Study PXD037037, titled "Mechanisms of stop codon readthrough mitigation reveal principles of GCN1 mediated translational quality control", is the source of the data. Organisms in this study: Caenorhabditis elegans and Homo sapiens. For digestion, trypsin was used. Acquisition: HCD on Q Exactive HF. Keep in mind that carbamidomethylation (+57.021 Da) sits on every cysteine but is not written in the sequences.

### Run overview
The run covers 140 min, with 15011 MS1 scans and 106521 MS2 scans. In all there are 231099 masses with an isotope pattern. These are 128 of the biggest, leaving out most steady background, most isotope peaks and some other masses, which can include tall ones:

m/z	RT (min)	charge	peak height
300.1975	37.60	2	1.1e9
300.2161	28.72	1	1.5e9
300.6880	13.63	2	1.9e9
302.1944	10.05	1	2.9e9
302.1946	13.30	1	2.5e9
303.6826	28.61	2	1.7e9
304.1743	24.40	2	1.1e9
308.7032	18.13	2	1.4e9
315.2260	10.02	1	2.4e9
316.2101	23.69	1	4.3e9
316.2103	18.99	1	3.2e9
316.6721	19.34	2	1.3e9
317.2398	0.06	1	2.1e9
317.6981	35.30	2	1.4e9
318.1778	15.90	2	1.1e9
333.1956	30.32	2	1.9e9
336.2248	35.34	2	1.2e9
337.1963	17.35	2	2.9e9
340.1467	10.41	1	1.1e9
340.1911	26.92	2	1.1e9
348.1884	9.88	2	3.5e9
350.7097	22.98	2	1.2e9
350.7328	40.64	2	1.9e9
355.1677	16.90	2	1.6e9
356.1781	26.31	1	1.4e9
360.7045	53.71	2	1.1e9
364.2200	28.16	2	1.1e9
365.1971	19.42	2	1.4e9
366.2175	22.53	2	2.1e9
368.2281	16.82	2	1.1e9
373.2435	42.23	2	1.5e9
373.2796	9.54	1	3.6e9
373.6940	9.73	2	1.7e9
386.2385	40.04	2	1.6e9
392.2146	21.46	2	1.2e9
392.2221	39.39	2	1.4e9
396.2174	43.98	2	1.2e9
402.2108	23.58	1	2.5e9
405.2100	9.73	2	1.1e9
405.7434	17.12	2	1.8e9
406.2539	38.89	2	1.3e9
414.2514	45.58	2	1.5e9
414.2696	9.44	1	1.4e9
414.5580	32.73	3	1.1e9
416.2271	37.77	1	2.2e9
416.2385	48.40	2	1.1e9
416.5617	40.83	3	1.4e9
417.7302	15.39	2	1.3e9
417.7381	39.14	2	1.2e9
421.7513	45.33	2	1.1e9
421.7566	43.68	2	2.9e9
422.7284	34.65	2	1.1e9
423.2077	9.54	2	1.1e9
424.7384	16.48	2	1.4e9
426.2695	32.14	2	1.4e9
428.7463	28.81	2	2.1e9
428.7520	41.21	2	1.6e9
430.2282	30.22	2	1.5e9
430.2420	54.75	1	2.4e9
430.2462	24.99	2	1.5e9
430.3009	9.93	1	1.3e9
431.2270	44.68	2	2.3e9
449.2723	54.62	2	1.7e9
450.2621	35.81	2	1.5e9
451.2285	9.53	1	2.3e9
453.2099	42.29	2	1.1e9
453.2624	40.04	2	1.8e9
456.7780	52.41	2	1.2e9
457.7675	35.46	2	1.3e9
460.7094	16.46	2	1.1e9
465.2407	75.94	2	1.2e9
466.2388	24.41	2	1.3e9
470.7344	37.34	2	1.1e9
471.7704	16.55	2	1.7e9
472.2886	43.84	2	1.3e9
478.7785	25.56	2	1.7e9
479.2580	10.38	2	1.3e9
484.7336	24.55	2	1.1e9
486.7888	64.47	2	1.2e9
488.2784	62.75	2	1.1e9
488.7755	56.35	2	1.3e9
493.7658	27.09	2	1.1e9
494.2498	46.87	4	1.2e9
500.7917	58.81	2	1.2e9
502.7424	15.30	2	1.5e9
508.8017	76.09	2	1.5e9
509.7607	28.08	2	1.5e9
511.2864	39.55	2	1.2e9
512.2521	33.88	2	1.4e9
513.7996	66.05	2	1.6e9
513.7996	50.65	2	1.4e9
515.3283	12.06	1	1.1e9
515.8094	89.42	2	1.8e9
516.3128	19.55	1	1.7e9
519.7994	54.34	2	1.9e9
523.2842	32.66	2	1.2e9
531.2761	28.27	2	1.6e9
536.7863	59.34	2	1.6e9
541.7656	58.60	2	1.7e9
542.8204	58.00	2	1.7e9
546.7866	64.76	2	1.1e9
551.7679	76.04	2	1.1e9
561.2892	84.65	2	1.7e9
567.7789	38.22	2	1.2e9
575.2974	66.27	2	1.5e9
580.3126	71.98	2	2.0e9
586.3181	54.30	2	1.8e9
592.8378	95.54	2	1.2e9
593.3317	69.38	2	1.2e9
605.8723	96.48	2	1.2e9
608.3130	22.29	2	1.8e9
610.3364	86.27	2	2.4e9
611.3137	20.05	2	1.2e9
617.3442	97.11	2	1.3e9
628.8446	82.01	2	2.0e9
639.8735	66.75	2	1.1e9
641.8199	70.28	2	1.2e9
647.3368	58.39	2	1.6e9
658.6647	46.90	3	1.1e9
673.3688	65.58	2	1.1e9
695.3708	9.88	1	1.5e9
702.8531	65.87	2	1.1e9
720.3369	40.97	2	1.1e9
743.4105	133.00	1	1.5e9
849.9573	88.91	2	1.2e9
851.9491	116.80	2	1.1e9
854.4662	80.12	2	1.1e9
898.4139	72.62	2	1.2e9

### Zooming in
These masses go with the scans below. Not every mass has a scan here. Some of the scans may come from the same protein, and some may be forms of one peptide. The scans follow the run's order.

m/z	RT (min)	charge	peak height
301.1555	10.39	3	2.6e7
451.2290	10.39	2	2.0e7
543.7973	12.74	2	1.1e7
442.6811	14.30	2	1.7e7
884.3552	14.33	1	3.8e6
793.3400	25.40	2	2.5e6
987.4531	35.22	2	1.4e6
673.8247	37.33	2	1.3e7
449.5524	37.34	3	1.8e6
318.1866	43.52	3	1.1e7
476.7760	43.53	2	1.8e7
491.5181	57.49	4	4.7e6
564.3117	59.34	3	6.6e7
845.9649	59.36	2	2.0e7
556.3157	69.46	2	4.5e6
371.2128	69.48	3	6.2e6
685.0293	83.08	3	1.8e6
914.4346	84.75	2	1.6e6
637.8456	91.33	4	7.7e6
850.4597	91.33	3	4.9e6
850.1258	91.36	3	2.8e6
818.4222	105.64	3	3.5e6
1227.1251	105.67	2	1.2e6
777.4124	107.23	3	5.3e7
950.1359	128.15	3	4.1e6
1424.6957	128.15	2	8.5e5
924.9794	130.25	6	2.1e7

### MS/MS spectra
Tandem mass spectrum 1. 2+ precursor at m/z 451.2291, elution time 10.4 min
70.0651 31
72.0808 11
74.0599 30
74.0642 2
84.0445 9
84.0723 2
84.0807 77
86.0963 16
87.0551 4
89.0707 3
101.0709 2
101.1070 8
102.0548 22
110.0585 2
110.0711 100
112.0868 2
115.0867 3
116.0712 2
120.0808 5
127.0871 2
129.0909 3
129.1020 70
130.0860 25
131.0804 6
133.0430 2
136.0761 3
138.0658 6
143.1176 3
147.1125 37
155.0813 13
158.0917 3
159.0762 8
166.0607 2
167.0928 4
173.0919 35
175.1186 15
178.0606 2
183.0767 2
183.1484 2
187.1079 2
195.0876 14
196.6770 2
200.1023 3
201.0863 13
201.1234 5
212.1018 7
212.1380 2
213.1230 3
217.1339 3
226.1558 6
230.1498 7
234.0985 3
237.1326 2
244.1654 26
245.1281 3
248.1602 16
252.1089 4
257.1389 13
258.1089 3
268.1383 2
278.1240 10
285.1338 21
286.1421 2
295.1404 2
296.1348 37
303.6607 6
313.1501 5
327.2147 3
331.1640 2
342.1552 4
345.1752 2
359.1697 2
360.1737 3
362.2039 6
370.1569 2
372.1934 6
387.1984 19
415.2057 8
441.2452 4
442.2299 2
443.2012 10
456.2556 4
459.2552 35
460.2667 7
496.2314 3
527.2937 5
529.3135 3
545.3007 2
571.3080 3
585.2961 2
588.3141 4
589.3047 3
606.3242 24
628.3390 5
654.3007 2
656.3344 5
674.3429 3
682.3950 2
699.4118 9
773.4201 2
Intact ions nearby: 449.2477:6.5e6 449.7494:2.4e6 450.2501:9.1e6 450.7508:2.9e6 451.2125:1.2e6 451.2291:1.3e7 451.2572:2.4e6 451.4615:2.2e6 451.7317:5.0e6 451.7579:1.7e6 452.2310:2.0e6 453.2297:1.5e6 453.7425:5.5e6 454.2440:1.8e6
Ions assigned: y1 147.1125; y2 248.1602; y3 362.2039; y4 459.2552; y5 606.3242; y6++ 372.1934; b2 159.0762; b3 296.1348; b4 443.2012; b6 654.3007; y1-H2O 129.1020; y1-NH3 130.0860; y2-H2O 230.1498; y3-NH3 345.1752; y4-H2O 441.2452; y5-H2O 588.3141; b3-H2O 278.1240; a1 74.0599; a2 131.0804; a3 268.1383; a4 415.2057; internal GH-CO 167.0928; internal GH 195.0876; internal PN 212.1018; internal FP-CO 217.1339; internal FP 245.1281; internal HF-CO 257.1389; internal HF 285.1338; internal PNT-H2O 295.1404; internal PNT 313.1501; internal GHF 342.1552; internal FPN 359.1697; internal HFPN 496.2314; Imm-P 70.0651; Imm-K-NH3 84.0807; Imm-N 87.0551; Imm-K 101.1070; Imm-H 110.0711; Imm-F 120.0808
Top hit: TGHFPNTK
Match confidence: 0.99
Other possibilities: nothing close
Source protein: Transmembrane protein 223 (TMEM223, A0PJW6, Homo sapiens)
Probable co-eluting peptide: AEGIREPK, 2+, precursor 450.25. Ions: b2 201.0863; y2 244.1654; b3 258.1089; b5 527.2937; b6 656.3344; y6 699.4118

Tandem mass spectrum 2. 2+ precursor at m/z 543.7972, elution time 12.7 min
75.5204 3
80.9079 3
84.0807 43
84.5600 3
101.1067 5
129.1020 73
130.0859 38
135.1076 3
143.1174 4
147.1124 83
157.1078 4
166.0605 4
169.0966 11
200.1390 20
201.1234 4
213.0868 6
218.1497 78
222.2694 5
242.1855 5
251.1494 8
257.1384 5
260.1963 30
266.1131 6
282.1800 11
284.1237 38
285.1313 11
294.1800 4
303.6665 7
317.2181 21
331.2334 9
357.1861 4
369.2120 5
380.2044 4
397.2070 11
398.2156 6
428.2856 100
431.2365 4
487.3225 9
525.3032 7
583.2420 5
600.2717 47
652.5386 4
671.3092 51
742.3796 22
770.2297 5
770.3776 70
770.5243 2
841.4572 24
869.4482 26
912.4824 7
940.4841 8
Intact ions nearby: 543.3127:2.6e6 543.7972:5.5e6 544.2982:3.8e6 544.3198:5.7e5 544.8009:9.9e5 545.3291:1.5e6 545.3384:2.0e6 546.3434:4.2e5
Ions assigned: y1 147.1124; y2 218.1497; y3 317.2181; y5 487.3225; b3 357.1861; b6 600.2717; b7 671.3092; b8 770.3776; b9 869.4482; b10 940.4841; y1-H2O 129.1020; y1-NH3 130.0859; y2-H2O 200.1390; y2-NH3 201.1234; y10-H2O 912.4824; b6-NH3 583.2420; a8 742.3796; Imm-K-NH3 84.0807; Imm-K 101.1067
Top hit: RAEAGDAVVAK
Match confidence: 0.99
Other possibilities: nothing close
Source protein: Mitochondrial import inner membrane translocase subunit Tim29 (TIMM29, Q9BSF4, Homo sapiens)

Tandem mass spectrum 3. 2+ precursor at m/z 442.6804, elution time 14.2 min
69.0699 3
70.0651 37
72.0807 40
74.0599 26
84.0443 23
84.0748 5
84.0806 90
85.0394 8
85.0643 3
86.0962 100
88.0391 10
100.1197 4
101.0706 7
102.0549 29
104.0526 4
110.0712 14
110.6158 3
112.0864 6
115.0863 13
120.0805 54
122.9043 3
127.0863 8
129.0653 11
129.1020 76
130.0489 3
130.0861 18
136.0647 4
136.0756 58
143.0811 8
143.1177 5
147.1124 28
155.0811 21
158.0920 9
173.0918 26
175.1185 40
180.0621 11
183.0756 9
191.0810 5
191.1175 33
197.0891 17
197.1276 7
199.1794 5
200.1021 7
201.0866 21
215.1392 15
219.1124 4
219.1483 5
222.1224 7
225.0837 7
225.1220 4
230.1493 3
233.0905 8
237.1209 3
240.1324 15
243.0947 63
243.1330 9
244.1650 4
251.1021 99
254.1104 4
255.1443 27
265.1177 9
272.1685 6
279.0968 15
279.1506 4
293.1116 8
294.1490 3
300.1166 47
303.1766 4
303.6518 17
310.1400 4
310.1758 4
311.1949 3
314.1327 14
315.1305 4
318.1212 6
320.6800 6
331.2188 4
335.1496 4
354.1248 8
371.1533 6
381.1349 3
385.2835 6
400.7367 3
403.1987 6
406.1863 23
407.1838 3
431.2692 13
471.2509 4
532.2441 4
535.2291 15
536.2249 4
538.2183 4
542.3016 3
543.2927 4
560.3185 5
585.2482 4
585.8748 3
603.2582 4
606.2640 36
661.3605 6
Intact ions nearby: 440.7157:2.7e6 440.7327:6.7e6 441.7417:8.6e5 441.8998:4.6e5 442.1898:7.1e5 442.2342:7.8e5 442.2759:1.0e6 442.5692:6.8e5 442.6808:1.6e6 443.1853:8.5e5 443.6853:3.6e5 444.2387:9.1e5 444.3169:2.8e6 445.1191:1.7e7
Ions assigned: y1 175.1185; y2 335.1496; y3 406.1863; y4 535.2291; y5 606.2640; b2 279.0968; y1-NH3 158.0920; y2-NH3 318.1212; a1 88.0391; a2 251.1021; Imm-E-H2O 84.0443; Imm-E 102.0549; Imm-R-NH3 112.0864; Imm-Y 136.0756
Top hit: DYAEACR
Match confidence: 0.98
Other possibilities: nothing close
Source protein: Mitochondrial import inner membrane translocase subunit Tim29 (TIMM29, Q9BSF4, Homo sapiens)

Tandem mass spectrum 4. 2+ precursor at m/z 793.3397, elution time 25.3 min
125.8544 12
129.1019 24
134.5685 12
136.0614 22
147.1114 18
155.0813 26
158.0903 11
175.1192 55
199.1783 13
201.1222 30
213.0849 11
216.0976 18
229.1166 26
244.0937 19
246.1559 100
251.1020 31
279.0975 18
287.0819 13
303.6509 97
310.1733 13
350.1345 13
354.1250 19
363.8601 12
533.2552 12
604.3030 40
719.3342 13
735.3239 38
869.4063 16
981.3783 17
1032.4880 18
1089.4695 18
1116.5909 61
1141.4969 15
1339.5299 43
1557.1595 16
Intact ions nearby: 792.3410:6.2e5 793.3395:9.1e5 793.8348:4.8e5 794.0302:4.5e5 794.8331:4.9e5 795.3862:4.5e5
Ions assigned: y1 175.1192; y2 246.1559; y6 604.3030; y7 719.3342; y13++ 735.3239; b2 279.0975; b3 350.1345; b8 981.3783; b12 1339.5299; y1-NH3 158.0903; y10-NH3 1089.4695; a2 251.1020
Top hit: DYAEACRDASAEAR as its M+1 isotope
Match confidence: 0.99
Other possibilities: nothing close
Source protein: Mitochondrial import inner membrane translocase subunit Tim29 (TIMM29, Q9BSF4, Homo sapiens)

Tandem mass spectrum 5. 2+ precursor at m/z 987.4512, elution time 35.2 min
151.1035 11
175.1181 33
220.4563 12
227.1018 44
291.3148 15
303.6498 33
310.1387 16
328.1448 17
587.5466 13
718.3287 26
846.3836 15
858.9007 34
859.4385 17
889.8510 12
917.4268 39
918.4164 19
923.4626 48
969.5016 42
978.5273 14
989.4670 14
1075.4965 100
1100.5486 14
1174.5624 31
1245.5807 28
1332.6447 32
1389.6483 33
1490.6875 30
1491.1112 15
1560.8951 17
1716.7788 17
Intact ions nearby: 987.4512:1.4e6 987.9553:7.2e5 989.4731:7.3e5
Ions assigned: y1 175.1181; y6 718.3287; y7 846.3836; y8 917.4268; y10 1075.4965; y11 1174.5624; y12 1245.5807; y13 1332.6447; y14 1389.6483; y15 1490.6875; y17 1716.7788; y17++ 858.9007; internal EP 227.1018
Top hit: GAEPETGSAVSAAQCQGPTR
Match confidence: 0.99
Other possibilities: nothing close
Source protein: a variant or close relative of Translation initiation factor eIF2B subunit delta (EIF2B4, Q9UI10, Homo sapiens)

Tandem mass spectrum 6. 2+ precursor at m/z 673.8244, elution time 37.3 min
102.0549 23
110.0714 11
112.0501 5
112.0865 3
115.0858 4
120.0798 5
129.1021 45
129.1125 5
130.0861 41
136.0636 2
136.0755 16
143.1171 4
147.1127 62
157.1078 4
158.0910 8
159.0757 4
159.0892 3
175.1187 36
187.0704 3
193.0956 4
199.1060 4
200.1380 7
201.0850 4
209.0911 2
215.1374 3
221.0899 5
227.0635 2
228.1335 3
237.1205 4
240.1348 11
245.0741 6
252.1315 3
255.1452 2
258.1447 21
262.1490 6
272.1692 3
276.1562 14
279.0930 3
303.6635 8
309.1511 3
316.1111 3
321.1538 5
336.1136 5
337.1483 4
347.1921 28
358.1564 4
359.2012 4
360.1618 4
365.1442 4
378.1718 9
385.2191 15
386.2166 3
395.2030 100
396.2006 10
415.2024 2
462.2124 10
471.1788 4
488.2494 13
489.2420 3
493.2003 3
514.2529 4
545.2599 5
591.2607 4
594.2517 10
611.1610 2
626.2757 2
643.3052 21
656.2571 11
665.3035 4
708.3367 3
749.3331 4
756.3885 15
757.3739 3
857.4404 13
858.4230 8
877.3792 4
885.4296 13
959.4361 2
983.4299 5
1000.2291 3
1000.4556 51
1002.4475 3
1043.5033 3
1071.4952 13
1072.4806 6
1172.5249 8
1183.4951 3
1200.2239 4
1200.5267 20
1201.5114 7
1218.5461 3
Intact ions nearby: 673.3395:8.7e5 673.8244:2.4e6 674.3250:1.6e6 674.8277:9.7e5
Ions assigned: y1 147.1127; y2 276.1562; y3 347.1921; y5 591.2607; b3 385.2191; b5 643.3052; b6 756.3885; b7 885.4296; b8 1000.4556; b9 1071.4952; b10 1200.5267; y1-H2O 129.1021; y1-NH3 130.0861; y2-H2O 258.1447; y10-H2O 1172.5249; b5-NH3 626.2757; b8-NH3 983.4299; a1 129.1125; a7 857.4404; a9 1043.5033; internal DA-CO 159.0757; internal DA 187.0704; internal AE 201.0850; internal DE 245.0741; internal EDA 316.1111; Imm-E 102.0549; Imm-R-NH3 112.0865
Top hit: RLDEELEDAEK
Match confidence: 0.99
Other possibilities: nothing close
Source protein: 26S proteasome non-ATPase regulatory subunit 6 (PSMD6, Q15008, Homo sapiens)

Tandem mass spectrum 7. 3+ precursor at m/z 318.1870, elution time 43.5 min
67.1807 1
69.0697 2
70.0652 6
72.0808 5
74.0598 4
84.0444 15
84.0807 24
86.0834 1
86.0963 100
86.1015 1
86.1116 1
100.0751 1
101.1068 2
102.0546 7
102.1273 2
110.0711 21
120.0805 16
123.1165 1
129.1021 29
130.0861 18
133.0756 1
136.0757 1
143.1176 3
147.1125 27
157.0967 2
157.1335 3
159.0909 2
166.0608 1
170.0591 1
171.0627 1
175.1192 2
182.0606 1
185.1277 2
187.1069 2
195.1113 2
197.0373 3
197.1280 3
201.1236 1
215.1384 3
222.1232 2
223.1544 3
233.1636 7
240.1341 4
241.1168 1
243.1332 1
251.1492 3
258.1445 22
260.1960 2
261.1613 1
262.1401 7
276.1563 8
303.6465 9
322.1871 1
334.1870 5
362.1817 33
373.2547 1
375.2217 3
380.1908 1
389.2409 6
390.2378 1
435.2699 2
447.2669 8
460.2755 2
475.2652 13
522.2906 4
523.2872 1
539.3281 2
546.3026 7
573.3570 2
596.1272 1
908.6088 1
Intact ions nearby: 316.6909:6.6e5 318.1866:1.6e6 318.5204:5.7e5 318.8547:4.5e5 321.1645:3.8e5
Ions assigned: y1 147.1125; y1++ 74.0598; y2 276.1563; y3 389.2409; y4 460.2755; y5 573.3570; b2 243.1332; b3 380.1908; y1-H2O 129.1021; y1-NH3 130.0861; y2-H2O 258.1445; b3-H2O 362.1817; b4-H2O 475.2652; b5-H2O 546.3026; a1 102.0546; a2 215.1384; internal IA-CO 157.1335; internal IA 185.1277; internal LH-CO 223.1544; internal LH 251.1492; internal HIA 322.1871; internal LHIA 435.2699; Imm-E-H2O 84.0444; Imm-K-NH3 84.0807; Imm-L/I 86.0963; Imm-K 101.1068; Imm-H 110.0711
Top hit: ELHIALEK
Match confidence: 0.99
Other possibilities: nothing close
Source protein: Proton-coupled zinc antiporter SLC30A5 (SLC30A5, Q8TAD4, Homo sapiens)

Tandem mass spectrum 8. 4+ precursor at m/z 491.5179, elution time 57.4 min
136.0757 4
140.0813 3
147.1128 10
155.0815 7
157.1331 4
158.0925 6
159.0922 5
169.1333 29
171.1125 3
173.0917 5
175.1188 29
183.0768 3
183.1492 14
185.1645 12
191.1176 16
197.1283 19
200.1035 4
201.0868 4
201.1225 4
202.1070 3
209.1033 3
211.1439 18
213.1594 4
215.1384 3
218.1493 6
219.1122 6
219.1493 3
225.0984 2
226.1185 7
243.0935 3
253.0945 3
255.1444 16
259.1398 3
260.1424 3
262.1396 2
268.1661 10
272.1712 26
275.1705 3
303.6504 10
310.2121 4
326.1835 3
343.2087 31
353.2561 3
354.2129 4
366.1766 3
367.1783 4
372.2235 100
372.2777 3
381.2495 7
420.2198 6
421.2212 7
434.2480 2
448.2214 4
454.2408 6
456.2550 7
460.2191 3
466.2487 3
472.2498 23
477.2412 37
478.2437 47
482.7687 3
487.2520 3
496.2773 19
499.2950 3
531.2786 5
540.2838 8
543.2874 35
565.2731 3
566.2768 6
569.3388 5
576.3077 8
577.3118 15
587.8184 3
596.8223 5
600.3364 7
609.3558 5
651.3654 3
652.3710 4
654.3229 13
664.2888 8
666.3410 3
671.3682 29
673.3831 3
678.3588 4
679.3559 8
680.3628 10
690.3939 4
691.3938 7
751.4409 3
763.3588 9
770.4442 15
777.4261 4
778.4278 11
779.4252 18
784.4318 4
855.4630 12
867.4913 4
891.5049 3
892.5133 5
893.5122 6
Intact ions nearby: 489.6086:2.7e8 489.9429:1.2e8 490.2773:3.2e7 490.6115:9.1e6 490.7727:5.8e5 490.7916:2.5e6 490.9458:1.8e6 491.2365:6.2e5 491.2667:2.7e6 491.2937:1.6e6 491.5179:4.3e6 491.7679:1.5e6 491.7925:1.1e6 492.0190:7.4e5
Ions assigned: y1 175.1188; y2 272.1712; y3 343.2087; y4 472.2498; y5 543.2874; b4 456.2550; b5 569.3388; b7 784.4318; b8 855.4630; b10++ 540.2838; b11++ 596.8223; y1-NH3 158.0925; y2-NH3 255.1444; y3-NH3 326.1835; y4-H2O 454.2408; y6-NH3 654.3229; b10-H2O++ 531.2786; b11-H2O++ 587.8184
Top hit: DRLALSQAHSLVQAEAPR as its M+1 isotope
Match confidence: 0.99
Other possibilities: nothing close
Source protein: Mitochondrial import inner membrane translocase subunit Tim29 (TIMM29, Q9BSF4, Homo sapiens)

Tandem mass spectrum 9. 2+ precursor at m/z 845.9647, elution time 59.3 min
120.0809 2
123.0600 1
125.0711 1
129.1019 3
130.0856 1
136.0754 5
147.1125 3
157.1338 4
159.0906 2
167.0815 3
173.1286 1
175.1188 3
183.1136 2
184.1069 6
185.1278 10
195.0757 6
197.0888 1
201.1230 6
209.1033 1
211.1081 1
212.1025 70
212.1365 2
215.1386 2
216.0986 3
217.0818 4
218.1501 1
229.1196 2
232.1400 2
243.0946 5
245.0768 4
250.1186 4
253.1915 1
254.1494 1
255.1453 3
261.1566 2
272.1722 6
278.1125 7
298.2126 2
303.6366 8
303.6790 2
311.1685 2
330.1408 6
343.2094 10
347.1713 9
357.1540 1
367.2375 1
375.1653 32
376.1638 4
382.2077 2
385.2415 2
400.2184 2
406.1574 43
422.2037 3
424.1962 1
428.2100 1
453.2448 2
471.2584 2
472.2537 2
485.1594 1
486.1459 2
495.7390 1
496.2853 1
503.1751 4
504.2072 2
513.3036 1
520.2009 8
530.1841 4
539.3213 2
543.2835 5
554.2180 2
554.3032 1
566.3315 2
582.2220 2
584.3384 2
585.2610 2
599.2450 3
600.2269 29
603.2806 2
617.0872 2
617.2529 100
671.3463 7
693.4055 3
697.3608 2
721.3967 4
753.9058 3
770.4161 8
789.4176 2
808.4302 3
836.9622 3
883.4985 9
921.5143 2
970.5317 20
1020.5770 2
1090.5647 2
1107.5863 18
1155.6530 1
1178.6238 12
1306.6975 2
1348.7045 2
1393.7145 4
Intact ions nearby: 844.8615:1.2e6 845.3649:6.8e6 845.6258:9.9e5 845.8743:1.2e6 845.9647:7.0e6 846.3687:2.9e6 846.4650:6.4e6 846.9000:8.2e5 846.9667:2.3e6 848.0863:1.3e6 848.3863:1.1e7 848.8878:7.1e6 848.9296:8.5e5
Ions assigned: y1 175.1188; y2 272.1722; y3 343.2094; y4 472.2537; y5 543.2835; y6 671.3463; y7 770.4161; y8 883.4985; y9 970.5317; y10 1107.5863; y10++ 554.3032; y11 1178.6238; y12 1306.6975; y13 1393.7145; y13++ 697.3608; y14++ 753.9058; y15++ 789.4176; b2 185.1278; b3 298.2126; b4 385.2415; b5 513.3036; b6 584.3384; b7 721.3967; b8 808.4302; b9 921.5143; b10 1020.5770; b13 1348.7045; y2-NH3 255.1453; y10-NH3 1090.5647; b4-H2O 367.2375; b6-H2O 566.3315; a2 157.1338; a7 693.4055; p-H2O++ 836.9622; internal ALSQ 400.2184; internal SQAH 424.1962; internal VQAE 428.2100
Top hit: LALSQAHSLVQAEAPR
Match confidence: 0.99
Other possibilities: nothing close
Source protein: Mitochondrial import inner membrane translocase subunit Tim29 (TIMM29, Q9BSF4, Homo sapiens)

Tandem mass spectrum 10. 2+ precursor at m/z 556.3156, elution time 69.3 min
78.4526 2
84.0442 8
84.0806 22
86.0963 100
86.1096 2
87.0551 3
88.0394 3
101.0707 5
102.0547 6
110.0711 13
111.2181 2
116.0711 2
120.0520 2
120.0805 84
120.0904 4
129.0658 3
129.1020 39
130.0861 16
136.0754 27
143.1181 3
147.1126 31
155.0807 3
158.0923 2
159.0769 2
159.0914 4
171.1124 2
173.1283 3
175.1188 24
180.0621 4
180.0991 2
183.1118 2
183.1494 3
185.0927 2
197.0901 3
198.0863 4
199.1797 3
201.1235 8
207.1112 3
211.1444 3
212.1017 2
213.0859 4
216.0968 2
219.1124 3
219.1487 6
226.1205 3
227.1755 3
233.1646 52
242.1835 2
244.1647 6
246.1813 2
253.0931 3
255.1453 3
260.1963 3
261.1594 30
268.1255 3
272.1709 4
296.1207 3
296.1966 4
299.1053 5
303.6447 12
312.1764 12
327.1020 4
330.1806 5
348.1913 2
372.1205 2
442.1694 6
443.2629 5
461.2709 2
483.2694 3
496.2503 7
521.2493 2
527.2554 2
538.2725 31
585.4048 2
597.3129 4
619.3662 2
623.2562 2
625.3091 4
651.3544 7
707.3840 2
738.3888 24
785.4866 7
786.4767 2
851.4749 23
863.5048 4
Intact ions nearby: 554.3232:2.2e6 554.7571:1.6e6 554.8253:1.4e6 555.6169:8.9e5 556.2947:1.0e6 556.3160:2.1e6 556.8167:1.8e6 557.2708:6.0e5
Ions assigned: y1 175.1188; y2 312.1764; y4 538.2725; y5 651.3544; y6 738.3888; y7 851.4749; b2 261.1594; b4 461.2709; y1-NH3 158.0923; y4-NH3 521.2493; b4-H2O 443.2629; a2 233.1646; internal LS-CO 173.1283; internal LS-H2O 183.1118; internal LP-CO 183.1494; internal LL-CO 199.1797; internal LS 201.1235; internal LP 211.1444; internal LL 227.1755; Imm-E-H2O 84.0442; Imm-L/I 86.0963; Imm-E 102.0547; Imm-H 110.0711; Imm-F 120.0805
Top hit: FLLSLPEHR
Match confidence: 0.85
Other possibilities: nothing close
Source protein: 26S proteasome non-ATPase regulatory subunit 6 (PSMD6, Q15008, Homo sapiens)

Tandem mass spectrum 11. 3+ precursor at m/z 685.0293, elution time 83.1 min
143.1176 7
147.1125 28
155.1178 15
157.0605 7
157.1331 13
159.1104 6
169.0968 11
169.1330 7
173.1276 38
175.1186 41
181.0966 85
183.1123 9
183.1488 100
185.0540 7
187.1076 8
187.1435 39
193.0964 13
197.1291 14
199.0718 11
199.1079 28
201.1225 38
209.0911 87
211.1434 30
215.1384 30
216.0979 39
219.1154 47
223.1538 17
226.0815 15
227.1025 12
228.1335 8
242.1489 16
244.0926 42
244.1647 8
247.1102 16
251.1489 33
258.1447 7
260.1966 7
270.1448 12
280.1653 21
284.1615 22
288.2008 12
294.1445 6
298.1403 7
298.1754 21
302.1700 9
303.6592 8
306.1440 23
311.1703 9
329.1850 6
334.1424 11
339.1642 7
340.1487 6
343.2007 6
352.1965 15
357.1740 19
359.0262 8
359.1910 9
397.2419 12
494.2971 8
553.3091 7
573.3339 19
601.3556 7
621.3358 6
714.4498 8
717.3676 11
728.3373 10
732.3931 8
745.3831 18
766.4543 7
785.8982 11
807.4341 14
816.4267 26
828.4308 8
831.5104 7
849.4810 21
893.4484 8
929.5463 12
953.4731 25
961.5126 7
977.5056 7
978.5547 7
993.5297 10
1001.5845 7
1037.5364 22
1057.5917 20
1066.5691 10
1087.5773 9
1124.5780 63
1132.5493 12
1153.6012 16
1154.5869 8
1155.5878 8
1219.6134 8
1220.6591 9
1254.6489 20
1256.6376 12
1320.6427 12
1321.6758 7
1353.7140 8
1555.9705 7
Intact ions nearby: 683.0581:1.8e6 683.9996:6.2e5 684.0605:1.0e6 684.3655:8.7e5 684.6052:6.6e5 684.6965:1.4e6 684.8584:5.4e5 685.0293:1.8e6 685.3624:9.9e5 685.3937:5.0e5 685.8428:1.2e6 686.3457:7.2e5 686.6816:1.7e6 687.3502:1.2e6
Ions assigned: y1 175.1186; y6 745.3831; y7 816.4267; y8 953.4731; y9 1066.5691; y10 1153.6012; y11 1254.6489; y12 1353.7140; b2 244.0926; b3 357.1740; y13-H2O++ 732.3931; b2-H2O 226.0815; b3-H2O 339.1642; b3-NH3 340.1487; b5-H2O 553.3091; b11-NH3 1219.6134; a2 216.0979; a3 329.1850
Top hit: NELTIQVTSLHAALEQER as its M+1 isotope
Match confidence: 0.99
Other possibilities: nothing close
Source protein: G kinase-anchoring protein 1 (GKAP1, Q5VSY0, Homo sapiens)

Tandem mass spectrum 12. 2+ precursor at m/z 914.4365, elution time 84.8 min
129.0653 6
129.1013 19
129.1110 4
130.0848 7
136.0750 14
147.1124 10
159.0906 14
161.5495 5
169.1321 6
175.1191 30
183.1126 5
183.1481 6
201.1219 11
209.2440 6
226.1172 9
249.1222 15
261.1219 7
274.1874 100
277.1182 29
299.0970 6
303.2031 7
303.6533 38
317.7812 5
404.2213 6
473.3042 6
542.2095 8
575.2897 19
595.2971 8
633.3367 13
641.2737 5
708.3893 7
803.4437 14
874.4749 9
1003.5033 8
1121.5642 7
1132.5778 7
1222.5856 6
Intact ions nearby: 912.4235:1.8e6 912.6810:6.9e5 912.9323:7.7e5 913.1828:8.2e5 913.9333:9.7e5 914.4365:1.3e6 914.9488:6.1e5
Ions assigned: y1 147.1124; y3 303.2031; y5 473.3042; y6 633.3367; y8 803.4437; y9 874.4749; y11 1132.5778; b2 277.1182; y1-H2O 129.1013; y1-NH3 130.0848; a2 249.1222
Top hit: FEIGTM[Oxidation]EEAGICGLGVK as its M+1 isotope
Match confidence: 0.99
Other possibilities: nothing close
Source protein: Gamma-taxilin (TXLNG, Q9NUQ3, Homo sapiens)

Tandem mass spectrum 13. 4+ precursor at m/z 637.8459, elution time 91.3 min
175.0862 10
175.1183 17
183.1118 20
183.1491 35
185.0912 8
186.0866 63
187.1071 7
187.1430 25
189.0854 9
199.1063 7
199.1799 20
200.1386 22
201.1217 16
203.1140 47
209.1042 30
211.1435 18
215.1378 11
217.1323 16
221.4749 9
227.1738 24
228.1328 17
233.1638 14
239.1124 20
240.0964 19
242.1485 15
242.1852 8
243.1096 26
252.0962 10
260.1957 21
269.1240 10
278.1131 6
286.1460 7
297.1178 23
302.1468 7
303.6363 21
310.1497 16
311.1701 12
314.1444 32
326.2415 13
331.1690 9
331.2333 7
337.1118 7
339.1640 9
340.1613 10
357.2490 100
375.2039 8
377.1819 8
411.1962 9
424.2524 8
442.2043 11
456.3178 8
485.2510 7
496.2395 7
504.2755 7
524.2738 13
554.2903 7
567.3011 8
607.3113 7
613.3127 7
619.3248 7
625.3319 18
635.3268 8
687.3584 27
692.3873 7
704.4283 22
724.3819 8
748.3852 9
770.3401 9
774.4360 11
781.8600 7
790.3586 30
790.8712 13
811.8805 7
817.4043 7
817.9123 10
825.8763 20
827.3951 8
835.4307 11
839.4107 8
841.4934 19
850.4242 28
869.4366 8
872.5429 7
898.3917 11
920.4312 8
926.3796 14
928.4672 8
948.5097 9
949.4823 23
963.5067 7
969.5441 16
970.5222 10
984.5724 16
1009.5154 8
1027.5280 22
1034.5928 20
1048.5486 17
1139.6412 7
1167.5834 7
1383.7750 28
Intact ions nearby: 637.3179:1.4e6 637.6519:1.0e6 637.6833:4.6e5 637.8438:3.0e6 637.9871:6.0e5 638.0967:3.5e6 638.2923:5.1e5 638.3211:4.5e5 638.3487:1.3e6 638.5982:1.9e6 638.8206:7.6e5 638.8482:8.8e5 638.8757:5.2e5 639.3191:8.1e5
Ions assigned: y2 260.1957; y3 357.2490; y4 456.3178; y6 704.4283; y7 841.4934; y9 969.5441; y11 1139.6412; y13 1383.7750; y13++ 692.3873; b3 186.0866; b4 314.1444; b5 442.2043; y2-H2O 242.1852; b4-NH3 297.1178; b9-NH3 839.4107; internal GLG 228.1328; internal LGA 242.1485; internal GGQ 243.1096; internal PFG 302.1468; internal THA 310.1497; internal TTH 340.1613; internal FGLG 375.2039; internal TTHA 411.1962; internal HFTV 485.2510
Top hit: AGGQQVTLTTHAPFGLGAHFTVPLK
Match confidence: 0.90
Other possibilities: nothing close
Source protein: Transmembrane protein 223 (TMEM223, A0PJW6, Homo sapiens)
Probable co-eluting peptide: LLVVYPWTQR, 2+, precursor 637.87. Ions: y1 175.1183; b2 227.1738; b3 326.2415; y5 687.3584; y7 949.4823; y8 1048.5486

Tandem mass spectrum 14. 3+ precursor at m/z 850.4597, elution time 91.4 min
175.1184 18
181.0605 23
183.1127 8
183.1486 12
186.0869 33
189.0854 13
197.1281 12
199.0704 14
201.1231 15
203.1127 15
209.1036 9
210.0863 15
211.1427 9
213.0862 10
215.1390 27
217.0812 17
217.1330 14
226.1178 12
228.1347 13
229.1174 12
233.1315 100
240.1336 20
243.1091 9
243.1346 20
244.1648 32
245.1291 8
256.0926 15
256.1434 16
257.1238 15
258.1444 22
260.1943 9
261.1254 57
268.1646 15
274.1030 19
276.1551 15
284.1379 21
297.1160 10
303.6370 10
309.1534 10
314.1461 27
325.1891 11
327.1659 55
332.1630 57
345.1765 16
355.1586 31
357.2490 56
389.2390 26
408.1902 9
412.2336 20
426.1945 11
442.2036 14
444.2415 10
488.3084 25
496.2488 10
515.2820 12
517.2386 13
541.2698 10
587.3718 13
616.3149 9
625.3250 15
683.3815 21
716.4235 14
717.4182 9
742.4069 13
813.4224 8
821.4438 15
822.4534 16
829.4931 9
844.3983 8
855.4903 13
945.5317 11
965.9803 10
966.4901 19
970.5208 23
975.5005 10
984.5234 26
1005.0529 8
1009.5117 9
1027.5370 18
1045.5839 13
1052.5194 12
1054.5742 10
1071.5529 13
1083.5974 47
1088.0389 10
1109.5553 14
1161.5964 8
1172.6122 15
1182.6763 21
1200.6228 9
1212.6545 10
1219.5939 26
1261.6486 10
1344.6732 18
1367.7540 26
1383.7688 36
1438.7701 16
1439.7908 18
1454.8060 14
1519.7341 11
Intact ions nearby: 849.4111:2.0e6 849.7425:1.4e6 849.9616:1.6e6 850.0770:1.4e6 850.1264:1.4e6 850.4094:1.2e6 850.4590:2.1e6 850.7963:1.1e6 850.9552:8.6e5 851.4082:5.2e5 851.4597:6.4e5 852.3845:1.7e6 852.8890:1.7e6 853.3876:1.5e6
Ions assigned: y2 260.1943; y3 357.2490; y13 1383.7688; y14 1454.8060; b3 186.0869; b4 314.1461; b5 442.2036; b6 541.2698; y13-H2O++ 683.3815; y20-NH3++ 1045.5839; b4-NH3 297.1160; b22-NH3++ 1088.0389
Top hit: AGGQQVTLTTHAPFGLGAHFTVPLK as its M+1 isotope
Match confidence: 0.85
Other possibilities: nothing close
Source protein: Transmembrane protein 223 (TMEM223, A0PJW6, Homo sapiens)

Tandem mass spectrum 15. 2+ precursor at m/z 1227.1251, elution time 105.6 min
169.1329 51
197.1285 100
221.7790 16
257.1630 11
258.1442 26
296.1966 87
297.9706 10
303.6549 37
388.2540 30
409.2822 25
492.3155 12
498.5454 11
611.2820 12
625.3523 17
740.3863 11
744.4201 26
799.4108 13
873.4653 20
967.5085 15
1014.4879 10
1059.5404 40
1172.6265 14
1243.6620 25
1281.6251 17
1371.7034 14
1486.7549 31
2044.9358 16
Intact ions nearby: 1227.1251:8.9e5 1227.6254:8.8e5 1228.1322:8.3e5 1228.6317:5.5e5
Ions assigned: y3 388.2540; y6 744.4201; y7 873.4653; y8 1059.5404; y9 1172.6265; y10 1243.6620; y11 1371.7034; y12 1486.7549; b2 197.1285; b3 296.1966; b4 409.2822; b6 625.3523; b7 740.3863; b9 967.5085; b12 1281.6251; y2-NH3 258.1442; y17-NH3++ 1014.4879; b5-H2O 492.3155; a2 169.1329
Top hit: PVVLTDDQVDQALWEEQVLQK
Match confidence: 0.99
Other possibilities: nothing close
Source protein: Mitochondrial import inner membrane translocase subunit Tim29 (TIMM29, Q9BSF4, Homo sapiens)

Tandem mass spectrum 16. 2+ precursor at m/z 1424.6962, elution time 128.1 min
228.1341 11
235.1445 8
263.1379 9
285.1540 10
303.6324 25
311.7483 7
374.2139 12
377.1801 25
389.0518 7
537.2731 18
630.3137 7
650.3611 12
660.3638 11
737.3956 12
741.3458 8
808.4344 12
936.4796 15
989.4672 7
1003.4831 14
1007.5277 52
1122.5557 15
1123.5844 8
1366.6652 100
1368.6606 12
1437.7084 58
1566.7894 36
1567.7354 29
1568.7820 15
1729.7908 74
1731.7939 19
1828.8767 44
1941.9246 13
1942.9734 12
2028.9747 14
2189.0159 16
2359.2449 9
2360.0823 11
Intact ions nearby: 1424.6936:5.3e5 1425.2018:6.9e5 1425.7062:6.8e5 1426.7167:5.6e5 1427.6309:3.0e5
Ions assigned: y3 374.2139; y4 537.2731; y5 650.3611; y6 737.3956; y7 808.4344; y8 936.4796; y9 1007.5277; y10 1122.5557; y12 1366.6652; y13 1437.7084; y15 1729.7908; y16 1828.8767; y18 2028.9747; y19 2189.0159; b2 263.1379; b3 377.1801; b6 660.3638; b9-NH3 1003.4831; a2 235.1445; internal NL 228.1341; internal NLG 285.1540
Top hit: YVNLGLCSLVYEAPFDAQASLYQAR
Match confidence: 0.99
Other possibilities: nothing close
Source protein: Mitochondrial import inner membrane translocase subunit Tim29 (TIMM29, Q9BSF4, Homo sapiens)

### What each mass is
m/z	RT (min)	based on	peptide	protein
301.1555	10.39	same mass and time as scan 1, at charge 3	TGHFPNTK	TMEM223
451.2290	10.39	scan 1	TGHFPNTK	TMEM223
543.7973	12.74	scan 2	RAEAGDAVVAK	TIMM29
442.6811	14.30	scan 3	DYAEACR	TIMM29
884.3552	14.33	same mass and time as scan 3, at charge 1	DYAEACR	TIMM29
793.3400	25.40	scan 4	DYAEACRDASAEAR as its M+1 isotope	TIMM29
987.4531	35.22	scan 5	GAEPETGSAVSAAQCQGPTR	a variant or close relative of EIF2B4
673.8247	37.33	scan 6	RLDEELEDAEK	PSMD6
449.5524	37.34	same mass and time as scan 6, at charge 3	RLDEELEDAEK	PSMD6
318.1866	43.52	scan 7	ELHIALEK	SLC30A5
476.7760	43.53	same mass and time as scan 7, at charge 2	ELHIALEK	SLC30A5
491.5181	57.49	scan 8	DRLALSQAHSLVQAEAPR as its M+1 isotope	TIMM29
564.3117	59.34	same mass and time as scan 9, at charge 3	LALSQAHSLVQAEAPR	TIMM29
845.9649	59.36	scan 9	LALSQAHSLVQAEAPR	TIMM29
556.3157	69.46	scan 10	FLLSLPEHR	PSMD6
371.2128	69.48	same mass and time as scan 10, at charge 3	FLLSLPEHR	PSMD6
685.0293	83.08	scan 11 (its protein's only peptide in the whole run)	NELTIQVTSLHAALEQER as its M+1 isotope	GKAP1 (rests on one peptide)
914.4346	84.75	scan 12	FEIGTM[Oxidation]EEAGICGLGVK as its M+1 isotope	TXLNG
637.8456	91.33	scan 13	AGGQQVTLTTHAPFGLGAHFTVPLK	TMEM223
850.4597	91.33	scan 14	AGGQQVTLTTHAPFGLGAHFTVPLK as its M+1 isotope	TMEM223
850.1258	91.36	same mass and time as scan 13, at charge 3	AGGQQVTLTTHAPFGLGAHFTVPLK	TMEM223
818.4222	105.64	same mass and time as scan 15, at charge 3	PVVLTDDQVDQALWEEQVLQK	TIMM29
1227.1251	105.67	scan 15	PVVLTDDQVDQALWEEQVLQK	TIMM29
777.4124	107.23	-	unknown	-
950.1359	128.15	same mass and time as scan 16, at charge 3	YVNLGLCSLVYEAPFDAQASLYQAR	TIMM29
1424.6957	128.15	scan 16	YVNLGLCSLVYEAPFDAQASLYQAR	TIMM29
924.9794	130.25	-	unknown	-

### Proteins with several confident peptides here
- Scans 1, 13 and 14: 2 peptides of Transmembrane protein 223 (TMEM223, A0PJW6, Homo sapiens). These scans cover residues 128-152 and 183-190 of its 202 residues.
- Scans 2, 3, 4, 8, 9, 15 and 16: 7 peptides of Mitochondrial import inner membrane translocase subunit Tim29 (TIMM29, Q9BSF4, Homo sapiens). These scans cover residues 14-24, 41-54, 124-148, 219-239 and 243-260 of its 260 residues.
- Scans 6 and 10: 2 peptides of 26S proteasome non-ATPase regulatory subunit 6 (PSMD6, Q15008, Homo sapiens). These scans cover residues 24-32 and 83-93 of its 389 residues.